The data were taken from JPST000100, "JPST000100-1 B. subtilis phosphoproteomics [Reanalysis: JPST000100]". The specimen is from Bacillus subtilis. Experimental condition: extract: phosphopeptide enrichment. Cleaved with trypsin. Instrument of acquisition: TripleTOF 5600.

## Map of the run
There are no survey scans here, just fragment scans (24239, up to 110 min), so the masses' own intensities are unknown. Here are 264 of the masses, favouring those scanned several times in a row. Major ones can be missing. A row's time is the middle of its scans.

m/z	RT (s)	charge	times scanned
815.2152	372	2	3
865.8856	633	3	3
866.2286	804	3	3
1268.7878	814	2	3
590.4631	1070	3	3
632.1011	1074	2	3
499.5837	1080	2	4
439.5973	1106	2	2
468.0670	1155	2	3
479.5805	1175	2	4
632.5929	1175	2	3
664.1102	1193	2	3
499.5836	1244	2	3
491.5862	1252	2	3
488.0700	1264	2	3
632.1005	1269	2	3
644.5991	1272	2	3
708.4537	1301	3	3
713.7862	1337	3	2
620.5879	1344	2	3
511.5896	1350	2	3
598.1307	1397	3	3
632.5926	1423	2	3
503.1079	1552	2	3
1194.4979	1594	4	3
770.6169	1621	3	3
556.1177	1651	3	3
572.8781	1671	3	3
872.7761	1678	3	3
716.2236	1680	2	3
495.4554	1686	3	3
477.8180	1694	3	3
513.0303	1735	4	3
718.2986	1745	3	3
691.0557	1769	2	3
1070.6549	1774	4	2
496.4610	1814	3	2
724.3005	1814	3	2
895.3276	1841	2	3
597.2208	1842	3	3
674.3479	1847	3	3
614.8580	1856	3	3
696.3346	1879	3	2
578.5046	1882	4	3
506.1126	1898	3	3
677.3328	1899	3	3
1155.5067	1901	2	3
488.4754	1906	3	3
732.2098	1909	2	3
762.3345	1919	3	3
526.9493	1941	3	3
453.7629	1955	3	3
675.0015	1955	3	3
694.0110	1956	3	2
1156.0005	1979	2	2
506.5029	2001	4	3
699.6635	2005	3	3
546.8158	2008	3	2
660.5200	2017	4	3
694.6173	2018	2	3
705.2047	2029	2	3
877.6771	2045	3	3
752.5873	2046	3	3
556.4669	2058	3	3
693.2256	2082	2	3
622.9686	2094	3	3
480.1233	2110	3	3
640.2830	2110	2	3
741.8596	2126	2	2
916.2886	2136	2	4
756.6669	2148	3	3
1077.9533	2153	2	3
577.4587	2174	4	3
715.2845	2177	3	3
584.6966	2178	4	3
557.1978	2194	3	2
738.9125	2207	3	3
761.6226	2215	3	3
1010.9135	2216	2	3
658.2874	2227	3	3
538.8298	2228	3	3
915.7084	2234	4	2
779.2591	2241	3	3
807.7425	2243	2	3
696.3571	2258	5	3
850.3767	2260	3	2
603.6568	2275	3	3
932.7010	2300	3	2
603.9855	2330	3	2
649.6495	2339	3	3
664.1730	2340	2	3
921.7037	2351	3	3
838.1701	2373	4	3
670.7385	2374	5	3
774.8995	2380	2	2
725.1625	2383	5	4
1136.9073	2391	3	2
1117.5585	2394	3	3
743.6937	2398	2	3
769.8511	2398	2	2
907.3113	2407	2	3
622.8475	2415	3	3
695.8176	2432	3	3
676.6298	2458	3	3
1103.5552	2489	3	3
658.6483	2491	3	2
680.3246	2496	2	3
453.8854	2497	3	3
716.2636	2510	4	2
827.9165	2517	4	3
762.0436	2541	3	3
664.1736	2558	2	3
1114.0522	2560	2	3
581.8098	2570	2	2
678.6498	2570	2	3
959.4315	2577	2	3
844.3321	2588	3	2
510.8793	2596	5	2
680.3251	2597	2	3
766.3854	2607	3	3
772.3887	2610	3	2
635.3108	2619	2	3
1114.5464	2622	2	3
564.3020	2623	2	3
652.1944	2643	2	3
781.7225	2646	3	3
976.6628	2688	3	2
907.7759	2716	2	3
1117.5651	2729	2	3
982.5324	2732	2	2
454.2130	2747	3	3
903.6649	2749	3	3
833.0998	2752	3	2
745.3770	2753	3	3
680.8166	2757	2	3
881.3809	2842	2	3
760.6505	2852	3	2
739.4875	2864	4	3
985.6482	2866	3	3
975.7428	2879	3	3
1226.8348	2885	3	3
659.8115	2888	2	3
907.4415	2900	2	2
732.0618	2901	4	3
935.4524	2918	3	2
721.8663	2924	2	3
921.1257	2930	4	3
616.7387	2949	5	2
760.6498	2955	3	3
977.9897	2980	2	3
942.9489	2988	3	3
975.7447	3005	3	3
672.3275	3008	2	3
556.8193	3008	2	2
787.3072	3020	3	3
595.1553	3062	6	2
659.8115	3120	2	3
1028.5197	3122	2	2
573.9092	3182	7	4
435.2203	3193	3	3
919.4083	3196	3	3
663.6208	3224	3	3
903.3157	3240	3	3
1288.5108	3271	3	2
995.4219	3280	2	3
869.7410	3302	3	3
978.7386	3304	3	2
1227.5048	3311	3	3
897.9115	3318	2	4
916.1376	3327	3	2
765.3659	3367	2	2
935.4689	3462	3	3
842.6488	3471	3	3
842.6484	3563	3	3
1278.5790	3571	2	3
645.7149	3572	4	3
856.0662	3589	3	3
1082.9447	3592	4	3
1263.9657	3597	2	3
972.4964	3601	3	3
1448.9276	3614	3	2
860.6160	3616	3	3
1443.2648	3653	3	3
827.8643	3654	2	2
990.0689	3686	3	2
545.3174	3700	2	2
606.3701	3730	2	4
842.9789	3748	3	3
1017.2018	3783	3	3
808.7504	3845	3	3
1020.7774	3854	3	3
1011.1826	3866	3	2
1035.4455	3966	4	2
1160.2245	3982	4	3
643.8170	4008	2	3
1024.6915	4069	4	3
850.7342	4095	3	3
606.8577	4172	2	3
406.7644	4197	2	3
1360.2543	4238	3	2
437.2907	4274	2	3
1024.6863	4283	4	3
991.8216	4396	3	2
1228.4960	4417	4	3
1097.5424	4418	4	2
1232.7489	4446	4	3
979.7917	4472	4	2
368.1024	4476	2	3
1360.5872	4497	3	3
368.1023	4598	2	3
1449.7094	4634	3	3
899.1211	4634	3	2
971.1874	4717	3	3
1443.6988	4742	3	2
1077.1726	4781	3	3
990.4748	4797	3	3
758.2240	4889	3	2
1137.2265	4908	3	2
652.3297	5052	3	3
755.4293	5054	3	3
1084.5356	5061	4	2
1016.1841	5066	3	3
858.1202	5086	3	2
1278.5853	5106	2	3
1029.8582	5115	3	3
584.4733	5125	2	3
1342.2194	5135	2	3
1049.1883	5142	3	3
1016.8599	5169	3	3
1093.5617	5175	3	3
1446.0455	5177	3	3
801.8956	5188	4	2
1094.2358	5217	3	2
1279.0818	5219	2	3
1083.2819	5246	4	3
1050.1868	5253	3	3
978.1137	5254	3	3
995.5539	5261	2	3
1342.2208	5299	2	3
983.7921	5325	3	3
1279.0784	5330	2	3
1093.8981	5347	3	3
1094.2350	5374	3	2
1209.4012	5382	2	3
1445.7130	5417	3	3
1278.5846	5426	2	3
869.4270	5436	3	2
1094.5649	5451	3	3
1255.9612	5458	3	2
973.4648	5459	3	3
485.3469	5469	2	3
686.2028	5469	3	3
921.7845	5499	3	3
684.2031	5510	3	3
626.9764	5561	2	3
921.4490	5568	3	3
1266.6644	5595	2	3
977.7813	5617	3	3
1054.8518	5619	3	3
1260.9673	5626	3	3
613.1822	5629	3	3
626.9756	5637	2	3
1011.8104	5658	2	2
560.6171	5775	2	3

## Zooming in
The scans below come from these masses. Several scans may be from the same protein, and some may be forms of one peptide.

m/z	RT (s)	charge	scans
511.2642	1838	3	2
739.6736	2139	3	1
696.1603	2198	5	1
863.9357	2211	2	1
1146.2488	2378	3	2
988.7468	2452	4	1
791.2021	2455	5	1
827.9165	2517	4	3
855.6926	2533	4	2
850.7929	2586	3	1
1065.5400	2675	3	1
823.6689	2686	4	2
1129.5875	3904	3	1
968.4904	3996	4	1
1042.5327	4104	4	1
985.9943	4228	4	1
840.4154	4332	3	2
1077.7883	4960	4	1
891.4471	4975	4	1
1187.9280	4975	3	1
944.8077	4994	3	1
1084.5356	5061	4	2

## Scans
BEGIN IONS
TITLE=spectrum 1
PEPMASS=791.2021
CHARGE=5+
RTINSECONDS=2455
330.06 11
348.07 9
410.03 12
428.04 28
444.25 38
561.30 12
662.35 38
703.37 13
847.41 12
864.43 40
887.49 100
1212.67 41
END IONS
Candidate sequences:
1. HSKPTQANPQGGISNQEAPIHVSNVM[Oxidation]PLDPKTGEVTR with an M+1 precursor (prob. 50%)
Source protein: Large ribosomal subunit protein uL24 (rplX, P0CI78), if the peptide is right
Fragment assignments: y5 at 561.30; y6 at 662.35; y8 at 887.49; y8++ at 444.25; y11 at 1212.67; b8 at 864.43; b8-NH3 at 847.41

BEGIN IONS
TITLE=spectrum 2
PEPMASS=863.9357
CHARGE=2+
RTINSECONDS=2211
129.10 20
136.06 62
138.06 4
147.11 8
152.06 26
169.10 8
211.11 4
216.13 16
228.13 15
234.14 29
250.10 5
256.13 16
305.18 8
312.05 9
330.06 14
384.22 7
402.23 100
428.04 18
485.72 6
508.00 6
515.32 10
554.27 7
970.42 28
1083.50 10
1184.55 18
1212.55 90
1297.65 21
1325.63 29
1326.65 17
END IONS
Candidate sequences:
1. GRN[Deamidated]PQTGEEIEIPASK (prob. 70%)
2. GRNPQ[Deamidated]TGEEIEIPASK (prob. 25%)
These differ only in where the modification sits.
Source protein: DNA-binding protein HU 1 (hbs, P08821)
Fragment assignments for the leading candidate: y1 at 147.11; y2 at 234.14; y3 at 305.18; y4 at 402.23; y5 at 515.32; b5 at 554.27; b9 at 970.42; b9++ at 485.72; b10 at 1083.50; b11 at 1212.55; b12 at 1325.63; y1-H2O at 129.10; y2-H2O at 216.13; y4-H2O at 384.22; a11 at 1184.55; internal PA at 169.10; internal PAS at 256.13

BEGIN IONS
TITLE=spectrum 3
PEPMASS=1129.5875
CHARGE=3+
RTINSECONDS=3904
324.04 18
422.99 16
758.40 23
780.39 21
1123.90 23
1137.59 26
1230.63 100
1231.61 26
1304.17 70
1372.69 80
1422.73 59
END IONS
Candidate sequences:
1. AKGGTEVHFGEFGIQALEASWITNRQIEAAR (prob. 60%)
Source protein: Large ribosomal subunit protein uL16 (rplP, P14577), if the peptide is right
Fragment assignments: y13++ at 758.40; y20++ at 1137.59; y22++ at 1230.63; y23++ at 1304.17; y24++ at 1372.69; b8 at 780.39; parent-NH3+++ at 1123.90

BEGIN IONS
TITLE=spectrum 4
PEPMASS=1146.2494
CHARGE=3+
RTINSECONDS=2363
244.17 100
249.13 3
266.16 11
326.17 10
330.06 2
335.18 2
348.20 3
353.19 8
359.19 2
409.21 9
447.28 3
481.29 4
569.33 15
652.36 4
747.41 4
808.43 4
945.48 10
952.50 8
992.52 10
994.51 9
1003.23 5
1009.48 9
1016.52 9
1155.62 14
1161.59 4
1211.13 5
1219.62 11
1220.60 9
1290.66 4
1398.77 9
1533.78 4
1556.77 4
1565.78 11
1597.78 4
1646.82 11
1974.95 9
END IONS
Candidate sequences:
1. KHSKPTQANPQGGISN[Deamidated]QEAPIHVSNVM[Oxidation]PLDPK (prob. 65%)
2. KHSKPTQANPQ[Deamidated]GGISNQEAPIHVSNVM[Oxidation]PLDPK (prob. 5%)
3. KHSKPTQ[Deamidated]ANPQGGISNQEAPIHVSNVM[Oxidation]PLDPK (prob. 5%)
These differ only in where the modification sits.
Source protein: Large ribosomal subunit protein uL24 (rplX, P0CI78), if the peptide is right
Fragment assignments for the leading candidate: y2 at 244.17; y3 at 359.19; y5 at 569.33; y9 at 1016.52; b2 at 266.16; b3 at 353.19; b4 at 481.29; b9 at 992.52; b16 at 1646.82; b19 at 1974.95; b22++ at 1161.59; b23++ at 1211.13; y6-CH4SO at 652.36; y9-CH4SO at 952.50; y13-CH4SO at 1398.77; y29-H2O++ at 1533.78; b2-NH3 at 249.13; b3-H2O at 335.18; internal PLD at 326.17; internal PIH at 348.20

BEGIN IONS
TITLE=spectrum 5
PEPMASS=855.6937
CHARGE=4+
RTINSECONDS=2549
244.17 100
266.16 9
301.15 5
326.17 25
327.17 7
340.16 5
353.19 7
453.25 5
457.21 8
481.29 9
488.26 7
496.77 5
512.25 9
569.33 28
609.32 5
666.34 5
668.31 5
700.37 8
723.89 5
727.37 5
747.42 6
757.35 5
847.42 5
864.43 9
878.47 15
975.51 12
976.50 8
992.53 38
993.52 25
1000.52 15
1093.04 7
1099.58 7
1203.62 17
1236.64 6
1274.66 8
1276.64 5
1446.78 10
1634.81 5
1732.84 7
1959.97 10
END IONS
Candidate sequences:
1. KHSKPTQANPQGGISNQEAPIHVSNVMPLDPK (prob. 90%)
Source protein: Large ribosomal subunit protein uL24 (rplX, P0CI78)
Fragment assignments: y2 at 244.17; y5 at 569.33; y6 at 700.37; y9 at 1000.52; y10 at 1099.58; y11 at 1236.64; y13 at 1446.78; y13++ at 723.89; b2 at 266.16; b3 at 353.19; b4 at 481.29; b9 at 992.53; b9++ at 496.77; b11++ at 609.32; b12 at 1274.66; b13++ at 666.34; b9-NH3 at 975.51; b9-NH3++ at 488.26; internal TQA at 301.15; internal PLD at 326.17; internal NPQ at 340.16; internal PQGGI at 453.25; internal MPLD at 457.21; internal PTQAN at 512.25

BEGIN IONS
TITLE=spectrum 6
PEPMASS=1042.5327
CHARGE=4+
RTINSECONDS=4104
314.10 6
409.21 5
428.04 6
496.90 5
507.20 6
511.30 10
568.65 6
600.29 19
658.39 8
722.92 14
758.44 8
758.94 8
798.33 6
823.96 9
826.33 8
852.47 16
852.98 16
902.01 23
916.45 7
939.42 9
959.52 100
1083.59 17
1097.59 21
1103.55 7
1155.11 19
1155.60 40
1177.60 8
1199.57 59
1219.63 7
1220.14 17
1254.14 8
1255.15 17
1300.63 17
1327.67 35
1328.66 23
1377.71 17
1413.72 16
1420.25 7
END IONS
Candidate sequences:
1. ARIGHIVEARVLEAMGVDYIDESEVLTPADEEFHLNK with an M+1 precursor (prob. 90%)
Source protein: Pyridoxal 5'-phosphate synthase subunit PdxS (pdxS, P37527)
Fragment assignments: y4 at 511.30; y7 at 916.45; y10 at 1199.57; y10++ at 600.29; y11 at 1300.63; y12 at 1413.72; b12++ at 658.39; b13++ at 722.92; b14++ at 758.44; b15++ at 823.96; b16++ at 852.47; b16+++ at 568.65; b17++ at 902.01; b18++ at 959.52; b20++ at 1097.59; b21++ at 1155.11; b22++ at 1219.63; b24++ at 1327.67; b23-H2O++ at 1254.14; b14++ isotope at 758.94; b21++ isotope at 1155.60; b22++ isotope at 1220.14

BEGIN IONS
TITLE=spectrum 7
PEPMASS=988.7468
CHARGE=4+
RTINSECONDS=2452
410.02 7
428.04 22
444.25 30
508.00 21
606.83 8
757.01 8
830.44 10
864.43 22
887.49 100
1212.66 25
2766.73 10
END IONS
Candidate sequences:
1. HSKPTQANPQGGISNQEAPIHVSN[Deamidated]VM[Oxidation]PLDPKTGEVTR (prob. 20%)
2. HSKPTQANPQGGISN[Deamidated]QEAPIHVSNVM[Oxidation]PLDPKTGEVTR (prob. 20%)
3. HSKPTQANPQGGISNQEAPIHVSNVM[Oxidation]PLDPKTGEVTR with an M+1 precursor (prob. 10%)
Either deamidation, or the instrument picked a heavier isotope.
Source protein: Large ribosomal subunit protein uL24 (rplX, P0CI78), if the peptide is right
Fragment assignments for the leading candidate: y8 at 887.49; y8++ at 444.25; y11 at 1212.66; y11++ at 606.83; b8 at 864.43

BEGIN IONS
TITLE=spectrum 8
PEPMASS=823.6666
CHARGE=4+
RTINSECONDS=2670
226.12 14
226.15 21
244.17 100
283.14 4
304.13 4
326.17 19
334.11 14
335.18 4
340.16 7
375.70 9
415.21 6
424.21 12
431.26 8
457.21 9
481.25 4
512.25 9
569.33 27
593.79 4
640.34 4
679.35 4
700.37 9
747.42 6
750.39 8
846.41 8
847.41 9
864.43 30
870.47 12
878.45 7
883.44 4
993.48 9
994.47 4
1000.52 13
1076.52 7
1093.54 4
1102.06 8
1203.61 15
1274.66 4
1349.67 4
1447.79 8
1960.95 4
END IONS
Relative to scan 5, this peptide measures about 128.11 Da lighter. Recurring here: scan 5's y2, y5, y6 and y9. Shifted by that mass: that scan's b9 to 864.43 (b8 here).
Candidate sequences:
1. HSKPTQANPQGGISNQEAPIHVSNVMPLDPK (prob. 90%)
Source protein: Large ribosomal subunit protein uL24 (rplX, P0CI78)
Fragment assignments: y2 at 244.17; y5 at 569.33; y6 at 700.37; y9 at 1000.52; y21++ at 1102.06; b6 at 679.35; b7 at 750.39; b7++ at 375.70; b8 at 864.43; b9++ at 481.25; y2-H2O at 226.15; b3-H2O at 335.18; b8-NH3 at 847.41; b8-NH3++ at 424.21; b12-NH3++ at 593.79; internal PQ at 226.12; internal ANP at 283.14; internal PLD at 326.17; internal NPQ at 340.16; internal MPLD at 457.21; internal PTQAN at 512.25

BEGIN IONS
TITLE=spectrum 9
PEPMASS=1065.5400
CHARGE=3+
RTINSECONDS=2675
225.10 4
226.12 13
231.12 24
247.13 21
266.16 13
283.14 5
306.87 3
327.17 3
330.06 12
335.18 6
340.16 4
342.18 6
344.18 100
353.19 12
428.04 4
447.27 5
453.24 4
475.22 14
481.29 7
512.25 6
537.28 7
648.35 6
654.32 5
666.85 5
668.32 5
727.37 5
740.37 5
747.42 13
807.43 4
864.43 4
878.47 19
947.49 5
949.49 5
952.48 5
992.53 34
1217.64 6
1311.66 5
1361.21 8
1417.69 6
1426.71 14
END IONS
Relative to scan 5, the neutral mass is about 225.15 Da lighter. Shared peaks include scan 5's b2, b3, b4 and b9. Moved by the same mass: that scan's y5 to 344.18 (y3 here), y6 to 475.22 (y4 here).
Candidate sequences:
1. KHSKPTQANPQGGISNQEAPIHVSNVMPLD (prob. 90%)
Source protein: Large ribosomal subunit protein uL24 (rplX, P0CI78)
Fragment assignments: y2 at 247.13; y3 at 344.18; y4 at 475.22; b2 at 266.16; b3 at 353.19; b4 at 481.29; b9 at 992.53; b11 at 1217.64; b3-H2O at 335.18; b27-NH3++ at 1417.69; internal HS at 225.10; internal PQ at 226.12; internal ANP at 283.14; internal PTQ at 327.17; internal NPQ at 340.16; internal MPL at 342.18; internal PIHV at 447.27; internal PQGGI at 453.24; internal PTQAN at 512.25; internal PIHVSN at 648.35

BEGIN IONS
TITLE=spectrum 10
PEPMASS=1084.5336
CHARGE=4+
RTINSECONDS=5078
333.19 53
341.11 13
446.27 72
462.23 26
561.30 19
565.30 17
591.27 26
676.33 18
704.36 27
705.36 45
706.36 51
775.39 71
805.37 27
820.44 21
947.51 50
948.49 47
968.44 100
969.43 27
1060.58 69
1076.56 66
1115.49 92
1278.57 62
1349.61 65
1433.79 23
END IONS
Candidate sequences: no reliable match

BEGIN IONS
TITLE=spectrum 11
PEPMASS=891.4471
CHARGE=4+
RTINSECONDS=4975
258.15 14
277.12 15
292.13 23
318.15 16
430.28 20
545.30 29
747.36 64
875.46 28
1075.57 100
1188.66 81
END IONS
Candidate sequences:
1. FGEMEVWALEAYGAAYTLQEILTVKSDDVVGR with an M+2 precursor (prob. 60%)
Source protein: DNA-directed RNA polymerase subunit beta (rpoB, P37870), if the peptide is right
Fragment assignments: y4 at 430.28; y5 at 545.30; y7 at 747.36; y8 at 875.46; y10 at 1075.57; y11 at 1188.66; internal AYG at 292.13

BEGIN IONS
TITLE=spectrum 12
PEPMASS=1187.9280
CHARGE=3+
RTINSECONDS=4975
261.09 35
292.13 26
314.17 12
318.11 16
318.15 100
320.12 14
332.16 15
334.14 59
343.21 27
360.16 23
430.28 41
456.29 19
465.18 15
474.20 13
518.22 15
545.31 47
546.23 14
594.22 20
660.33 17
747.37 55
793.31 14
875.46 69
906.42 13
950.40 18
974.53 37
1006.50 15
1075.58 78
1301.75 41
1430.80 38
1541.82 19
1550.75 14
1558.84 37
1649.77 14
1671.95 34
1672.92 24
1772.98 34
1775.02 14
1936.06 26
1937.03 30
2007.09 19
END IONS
Candidate sequences:
1. FGEMEVWALEAYGAAYTLQEILTVKSDDVVGR with an M+1 precursor (prob. 99%)
Source protein: DNA-directed RNA polymerase subunit beta (rpoB, P37870)
Fragment assignments: y4 at 430.28; y5 at 545.31; y6 at 660.33; y7 at 747.37; y8 at 875.46; y9 at 974.53; y10 at 1075.58; y12 at 1301.75; y13 at 1430.80; y14 at 1558.84; y15 at 1671.95; y16 at 1772.98; y17 at 1936.06; y18 at 2007.09; b3 at 334.14; b4 at 465.18; b5 at 594.22; b8 at 950.40; y14-NH3 at 1541.82; internal EM at 261.09; internal AYG at 292.13; internal ALE at 314.17; internal GEM at 318.11; internal MEV at 360.16

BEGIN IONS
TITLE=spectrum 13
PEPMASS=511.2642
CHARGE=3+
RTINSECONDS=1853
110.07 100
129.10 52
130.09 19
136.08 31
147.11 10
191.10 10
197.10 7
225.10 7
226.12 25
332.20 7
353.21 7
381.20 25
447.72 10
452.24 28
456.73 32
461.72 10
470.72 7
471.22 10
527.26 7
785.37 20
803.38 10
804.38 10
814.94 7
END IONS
Candidate sequences:
1. RSHAYTSHLFANK (prob. 99%)
Source protein: Large ribosomal subunit protein bL35 (rpmI, P55874)
Fragment assignments: y1 at 147.11; y3 at 332.20; b3 at 381.20; b3++ at 191.10; b4 at 452.24; b7 at 803.38; b8++ at 470.72; b9++ at 527.26; y1-H2O at 129.10; y1-NH3 at 130.09; b7-H2O at 785.37; b8-H2O++ at 461.72; a3 at 353.21; internal SH-CO at 197.10; internal SH at 225.10; imm(H) at 110.07; imm(Y) at 136.08; b7 isotope at 804.38

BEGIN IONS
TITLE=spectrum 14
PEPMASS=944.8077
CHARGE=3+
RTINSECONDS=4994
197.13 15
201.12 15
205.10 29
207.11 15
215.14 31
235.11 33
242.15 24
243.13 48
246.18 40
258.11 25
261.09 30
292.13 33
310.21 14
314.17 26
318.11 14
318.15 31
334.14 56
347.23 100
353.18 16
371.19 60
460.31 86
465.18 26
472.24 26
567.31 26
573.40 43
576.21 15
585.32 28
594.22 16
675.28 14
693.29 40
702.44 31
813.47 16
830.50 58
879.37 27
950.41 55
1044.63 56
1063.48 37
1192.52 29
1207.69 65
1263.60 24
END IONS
Candidate sequences:
1. FGEMEVWALEAYGAAYTLQEILTVK (prob. 99%)
Source protein: DNA-directed RNA polymerase subunit beta (rpoB, P37870)
Fragment assignments: y2 at 246.18; y3 at 347.23; y4 at 460.31; y5 at 573.40; y6 at 702.44; y7 at 830.50; y9 at 1044.63; y10 at 1207.69; b2 at 205.10; b3 at 334.14; b4 at 465.18; b5 at 594.22; b6 at 693.29; b7 at 879.37; b8 at 950.41; b9 at 1063.48; b10 at 1192.52; y7-NH3 at 813.47; b5-H2O at 576.21; b6-H2O at 675.28; internal TL-H2O at 197.13; internal TV at 201.12; internal AY-CO at 207.11; internal TL at 215.14; internal AY at 235.11; internal LQ at 242.15; internal LE at 243.13; internal QE at 258.11; internal EM at 261.09; internal AYG at 292.13; internal ALE at 314.17; internal GEM at 318.11; internal LQE-H2O at 353.18; internal LQE at 371.19; internal TLQE at 472.24

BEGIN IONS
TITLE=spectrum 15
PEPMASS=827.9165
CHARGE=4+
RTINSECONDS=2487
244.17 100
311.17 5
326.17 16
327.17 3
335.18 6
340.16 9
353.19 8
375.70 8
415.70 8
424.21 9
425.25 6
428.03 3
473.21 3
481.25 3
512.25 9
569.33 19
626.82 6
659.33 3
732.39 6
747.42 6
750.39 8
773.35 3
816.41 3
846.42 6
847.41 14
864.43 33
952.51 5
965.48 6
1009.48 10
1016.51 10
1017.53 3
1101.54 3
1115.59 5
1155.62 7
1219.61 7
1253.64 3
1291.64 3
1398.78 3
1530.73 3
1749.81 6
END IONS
Candidate sequences:
1. HSKPTQANPQGGISNQEAPIHVSNVM[Oxidation]PLDPK with an M+1 precursor (prob. 45%)
2. HSKPTQANPQ[Deamidated]GGISNQEAPIHVSNVM[Oxidation]PLDPK (prob. 20%)
3. HSKPTQANPQGGISN[Deamidated]QEAPIHVSNVM[Oxidation]PLDPK (prob. 20%)
Source protein: Large ribosomal subunit protein uL24 (rplX, P0CI78), if the peptide is right
Fragment assignments for the leading candidate: y2 at 244.17; y5 at 569.33; y9 at 1016.51; y10 at 1115.59; y11++ at 626.82; b3 at 353.19; b7 at 750.39; b7++ at 375.70; b8 at 864.43; b9++ at 481.25; y9-CH4SO at 952.51; y13-CH4SO at 1398.78; y21-NH3++ at 1101.54; b3-H2O at 335.18; b7-H2O at 732.39; b8-H2O at 846.42; b8-NH3 at 847.41; b8-NH3++ at 424.21; internal PLD at 326.17; internal NPQ at 340.16; internal PTQAN at 512.25

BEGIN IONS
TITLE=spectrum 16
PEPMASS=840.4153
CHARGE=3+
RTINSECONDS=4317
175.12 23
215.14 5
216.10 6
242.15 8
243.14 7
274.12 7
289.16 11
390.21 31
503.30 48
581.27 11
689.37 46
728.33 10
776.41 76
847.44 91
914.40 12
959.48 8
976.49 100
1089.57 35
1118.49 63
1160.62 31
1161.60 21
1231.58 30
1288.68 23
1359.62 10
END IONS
Candidate sequences:
1. GGTEVHFGEFGIQALEASWITNR (prob. 99%)
Source protein: Large ribosomal subunit protein uL16 (rplP, P14577)
Fragment assignments: y1 at 175.12; y2 at 289.16; y3 at 390.21; y4 at 503.30; y5 at 689.37; y6 at 776.41; y7 at 847.44; y8 at 976.49; y9 at 1089.57; y10 at 1160.62; y11 at 1288.68; b3 at 216.10; b6 at 581.27; b7 at 728.33; b9 at 914.40; b11 at 1118.49; b12 at 1231.58; b13 at 1359.62; internal IT at 215.14; internal IQ at 242.15; internal LE at 243.14; internal SW at 274.12

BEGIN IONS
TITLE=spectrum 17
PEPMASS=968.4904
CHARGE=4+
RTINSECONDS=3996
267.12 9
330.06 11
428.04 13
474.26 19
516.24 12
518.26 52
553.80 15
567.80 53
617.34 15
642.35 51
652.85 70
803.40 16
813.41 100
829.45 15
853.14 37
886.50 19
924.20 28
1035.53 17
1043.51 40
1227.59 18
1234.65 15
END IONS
Candidate sequences:
1. LAEHRDLEAVVAIYNSTIASRMVTADTEPVTPEDR with an M+1 precursor (prob. 45%)
2. LAEHRDLEAVVAIYN[Deamidated]STIASRMVTADTEPVTPEDR (prob. 10%)
Either deamidation, or the instrument picked a heavier isotope.
Source protein: Putative phosphinothricin acetyltransferase YwnH (ywnH, P71043), if the peptide is right
Fragment assignments for the leading candidate: y4 at 516.24; y7 at 813.41; y9 at 1043.51; b9 at 1035.53; b9++ at 518.26; b10++ at 567.80; b11++ at 617.34; b12++ at 652.85

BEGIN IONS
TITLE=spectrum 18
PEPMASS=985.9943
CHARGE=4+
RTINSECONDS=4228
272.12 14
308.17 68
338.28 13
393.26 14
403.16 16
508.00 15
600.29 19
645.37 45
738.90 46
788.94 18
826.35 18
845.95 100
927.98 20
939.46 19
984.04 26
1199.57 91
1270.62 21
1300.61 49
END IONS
Candidate sequences:
1. IGHIVEARVLEAMGVDYIDESEVLTPADEEFHLNK with an M+2 precursor (prob. 60%)
Source protein: Pyridoxal 5'-phosphate synthase subunit PdxS (pdxS, P37527), if the peptide is right
Fragment assignments: y10 at 1199.57; y10++ at 600.29; y11 at 1300.61; b3 at 308.17; b14++ at 738.90; b16++ at 845.95; internal GVD at 272.12; internal MGVD at 403.16

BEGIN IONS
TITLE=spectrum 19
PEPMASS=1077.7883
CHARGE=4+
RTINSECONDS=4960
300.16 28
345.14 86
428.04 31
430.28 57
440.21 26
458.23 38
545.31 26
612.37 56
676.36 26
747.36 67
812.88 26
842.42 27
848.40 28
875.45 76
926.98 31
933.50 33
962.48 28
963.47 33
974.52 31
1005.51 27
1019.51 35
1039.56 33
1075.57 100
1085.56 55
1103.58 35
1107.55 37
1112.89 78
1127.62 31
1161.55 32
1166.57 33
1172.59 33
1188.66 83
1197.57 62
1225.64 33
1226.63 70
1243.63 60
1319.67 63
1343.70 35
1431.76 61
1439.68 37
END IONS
Candidate sequences:
1. AQFGGQRFGEMEVWALEAYGAAYTLQEILTVKSDDVVGR with an M+3 precursor (prob. 35%)
2. AQ[Deamidated]FGGQRFGEMEVWALEAYGAAYTLQEILTVKSDDVVGR with an M+2 precursor (prob. 15%)
3. AQFGGQ[Deamidated]RFGEMEVWALEAYGAAYTLQEILTVKSDDVVGR with an M+2 precursor (prob. 10%)
Either deamidation, or the instrument picked a heavier isotope.
Source protein: DNA-directed RNA polymerase subunit beta (rpoB, P37870), if the peptide is right
Fragment assignments for the leading candidate: y4 at 430.28; y5 at 545.31; y7 at 747.36; y8 at 875.45; y9 at 974.52; y10 at 1075.57; y11 at 1188.66; y19++ at 1039.56

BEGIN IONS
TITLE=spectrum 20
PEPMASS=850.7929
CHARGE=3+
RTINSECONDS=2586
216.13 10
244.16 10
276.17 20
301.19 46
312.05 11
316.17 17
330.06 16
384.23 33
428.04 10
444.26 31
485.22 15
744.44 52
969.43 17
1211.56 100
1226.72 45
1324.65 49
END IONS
Candidate sequences:
1. GRNPQTGEEIEIPASKVPAFKPGK (prob. 60%)
Source protein: DNA-binding protein HU 1 (hbs, P08821), if the peptide is right
Fragment assignments: y3 at 301.19; y7 at 744.44; y12 at 1226.72; b9 at 969.43; b9++ at 485.22; b11 at 1211.56; b12 at 1324.65; internal SK at 216.13; internal FK at 276.17; internal PAF at 316.17; internal PASK at 384.23; internal PAFK at 444.26

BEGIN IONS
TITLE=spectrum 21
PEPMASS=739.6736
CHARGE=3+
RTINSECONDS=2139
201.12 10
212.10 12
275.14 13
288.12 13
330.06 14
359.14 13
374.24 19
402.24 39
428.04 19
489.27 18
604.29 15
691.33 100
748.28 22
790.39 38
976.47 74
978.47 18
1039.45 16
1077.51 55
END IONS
Candidate sequences: not identified

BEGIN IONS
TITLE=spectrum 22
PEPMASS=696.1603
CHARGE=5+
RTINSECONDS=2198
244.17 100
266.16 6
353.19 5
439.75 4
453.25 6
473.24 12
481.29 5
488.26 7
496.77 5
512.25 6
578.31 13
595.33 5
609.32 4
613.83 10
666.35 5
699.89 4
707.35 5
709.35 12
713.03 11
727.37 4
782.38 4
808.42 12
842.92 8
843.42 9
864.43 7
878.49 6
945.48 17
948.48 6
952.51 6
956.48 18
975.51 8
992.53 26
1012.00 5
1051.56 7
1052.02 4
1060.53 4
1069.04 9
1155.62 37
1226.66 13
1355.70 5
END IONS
Candidate sequences:
1. KHSKPTQANPQGGISNQEAPIHVSNVM[Carbamidomethyl]PLDPK (prob. 20%)
2. KHSKPTQANPQGGISNQEAPIH[Carbamidomethyl]VSNVMPLDPK (prob. 15%)
These differ only in where the modification sits.
Source protein: Large ribosomal subunit protein uL24 (rplX, P0CI78), if the peptide is right
Fragment assignments for the leading candidate: y2 at 244.17; b2 at 266.16; b3 at 353.19; b4 at 481.29; b8 at 878.49; b8++ at 439.75; b9 at 992.53; b9++ at 496.77; b11++ at 609.32; b13++ at 666.35; b9-NH3 at 975.51; b9-NH3++ at 488.26; internal PQGGI at 453.25; internal PTQAN at 512.25

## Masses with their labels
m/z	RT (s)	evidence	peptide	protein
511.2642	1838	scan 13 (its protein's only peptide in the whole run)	RSHAYTSHLFANK	rpmI (rests on one peptide)
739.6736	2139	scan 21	unlabelled	-
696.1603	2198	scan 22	KHSKPTQANPQGGISNQEAPIHVSNVM[Carbamidomethyl]PLDPK (only a guess)	rplX, if the peptide is right
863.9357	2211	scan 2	GRN[Deamidated]PQTGEEIEIPASK (site uncertain)	hbs
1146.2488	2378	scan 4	KHSKPTQANPQGGISN[Deamidated]QEAPIHVSNVM[Oxidation]PLDPK (uncertain)	rplX, if the peptide is right
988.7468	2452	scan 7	HSKPTQANPQGGISNQEAPIHVSN[Deamidated]VM[Oxidation]PLDPKTGEVTR (only a guess)	rplX, if the peptide is right
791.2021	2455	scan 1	HSKPTQANPQGGISNQEAPIHVSNVM[Oxidation]PLDPKTGEVTR with an M+1 precursor (only a guess)	rplX, if the peptide is right
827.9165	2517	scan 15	HSKPTQANPQGGISNQEAPIHVSNVM[Oxidation]PLDPK with an M+1 precursor (only a guess)	rplX, if the peptide is right
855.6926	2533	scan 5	KHSKPTQANPQGGISNQEAPIHVSNVMPLDPK	rplX
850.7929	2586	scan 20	GRNPQTGEEIEIPASKVPAFKPGK (uncertain)	hbs, if the peptide is right
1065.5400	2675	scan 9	KHSKPTQANPQGGISNQEAPIHVSNVMPLD	rplX
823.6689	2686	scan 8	HSKPTQANPQGGISNQEAPIHVSNVMPLDPK	rplX
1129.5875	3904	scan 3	AKGGTEVHFGEFGIQALEASWITNRQIEAAR (uncertain)	rplP, if the peptide is right
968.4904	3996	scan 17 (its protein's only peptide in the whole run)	LAEHRDLEAVVAIYNSTIASRMVTADTEPVTPEDR with an M+1 precursor (only a guess)	ywnH, if the peptide is right (rests on one peptide)
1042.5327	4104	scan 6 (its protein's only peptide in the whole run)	ARIGHIVEARVLEAMGVDYIDESEVLTPADEEFHLNK with an M+1 precursor	pdxS (rests on one peptide)
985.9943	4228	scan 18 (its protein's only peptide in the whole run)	IGHIVEARVLEAMGVDYIDESEVLTPADEEFHLNK with an M+2 precursor (uncertain)	pdxS, if the peptide is right (rests on one peptide)
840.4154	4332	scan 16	GGTEVHFGEFGIQALEASWITNR	rplP
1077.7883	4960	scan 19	AQFGGQRFGEMEVWALEAYGAAYTLQEILTVKSDDVVGR with an M+3 precursor (only a guess)	rpoB, if the peptide is right
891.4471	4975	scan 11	FGEMEVWALEAYGAAYTLQEILTVKSDDVVGR with an M+2 precursor (uncertain)	rpoB, if the peptide is right
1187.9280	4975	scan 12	FGEMEVWALEAYGAAYTLQEILTVKSDDVVGR with an M+1 precursor	rpoB
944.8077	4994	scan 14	FGEMEVWALEAYGAAYTLQEILTVK	rpoB
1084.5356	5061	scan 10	unlabelled	-

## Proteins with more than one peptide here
- Scans 5, 8 and 9: 3 peptides of Large ribosomal subunit protein uL24 (rplX, P0CI78). These scans cover residues 43-74 of its 103 residues. Scans 1, 4, 7, 15 and 22 may belong here too.
- Scans 12 and 14: 2 peptides of DNA-directed RNA polymerase subunit beta (rpoB, P37870). These scans cover residues 1075-1106 of its 1193 residues. Scans 11 and 19 may belong here too.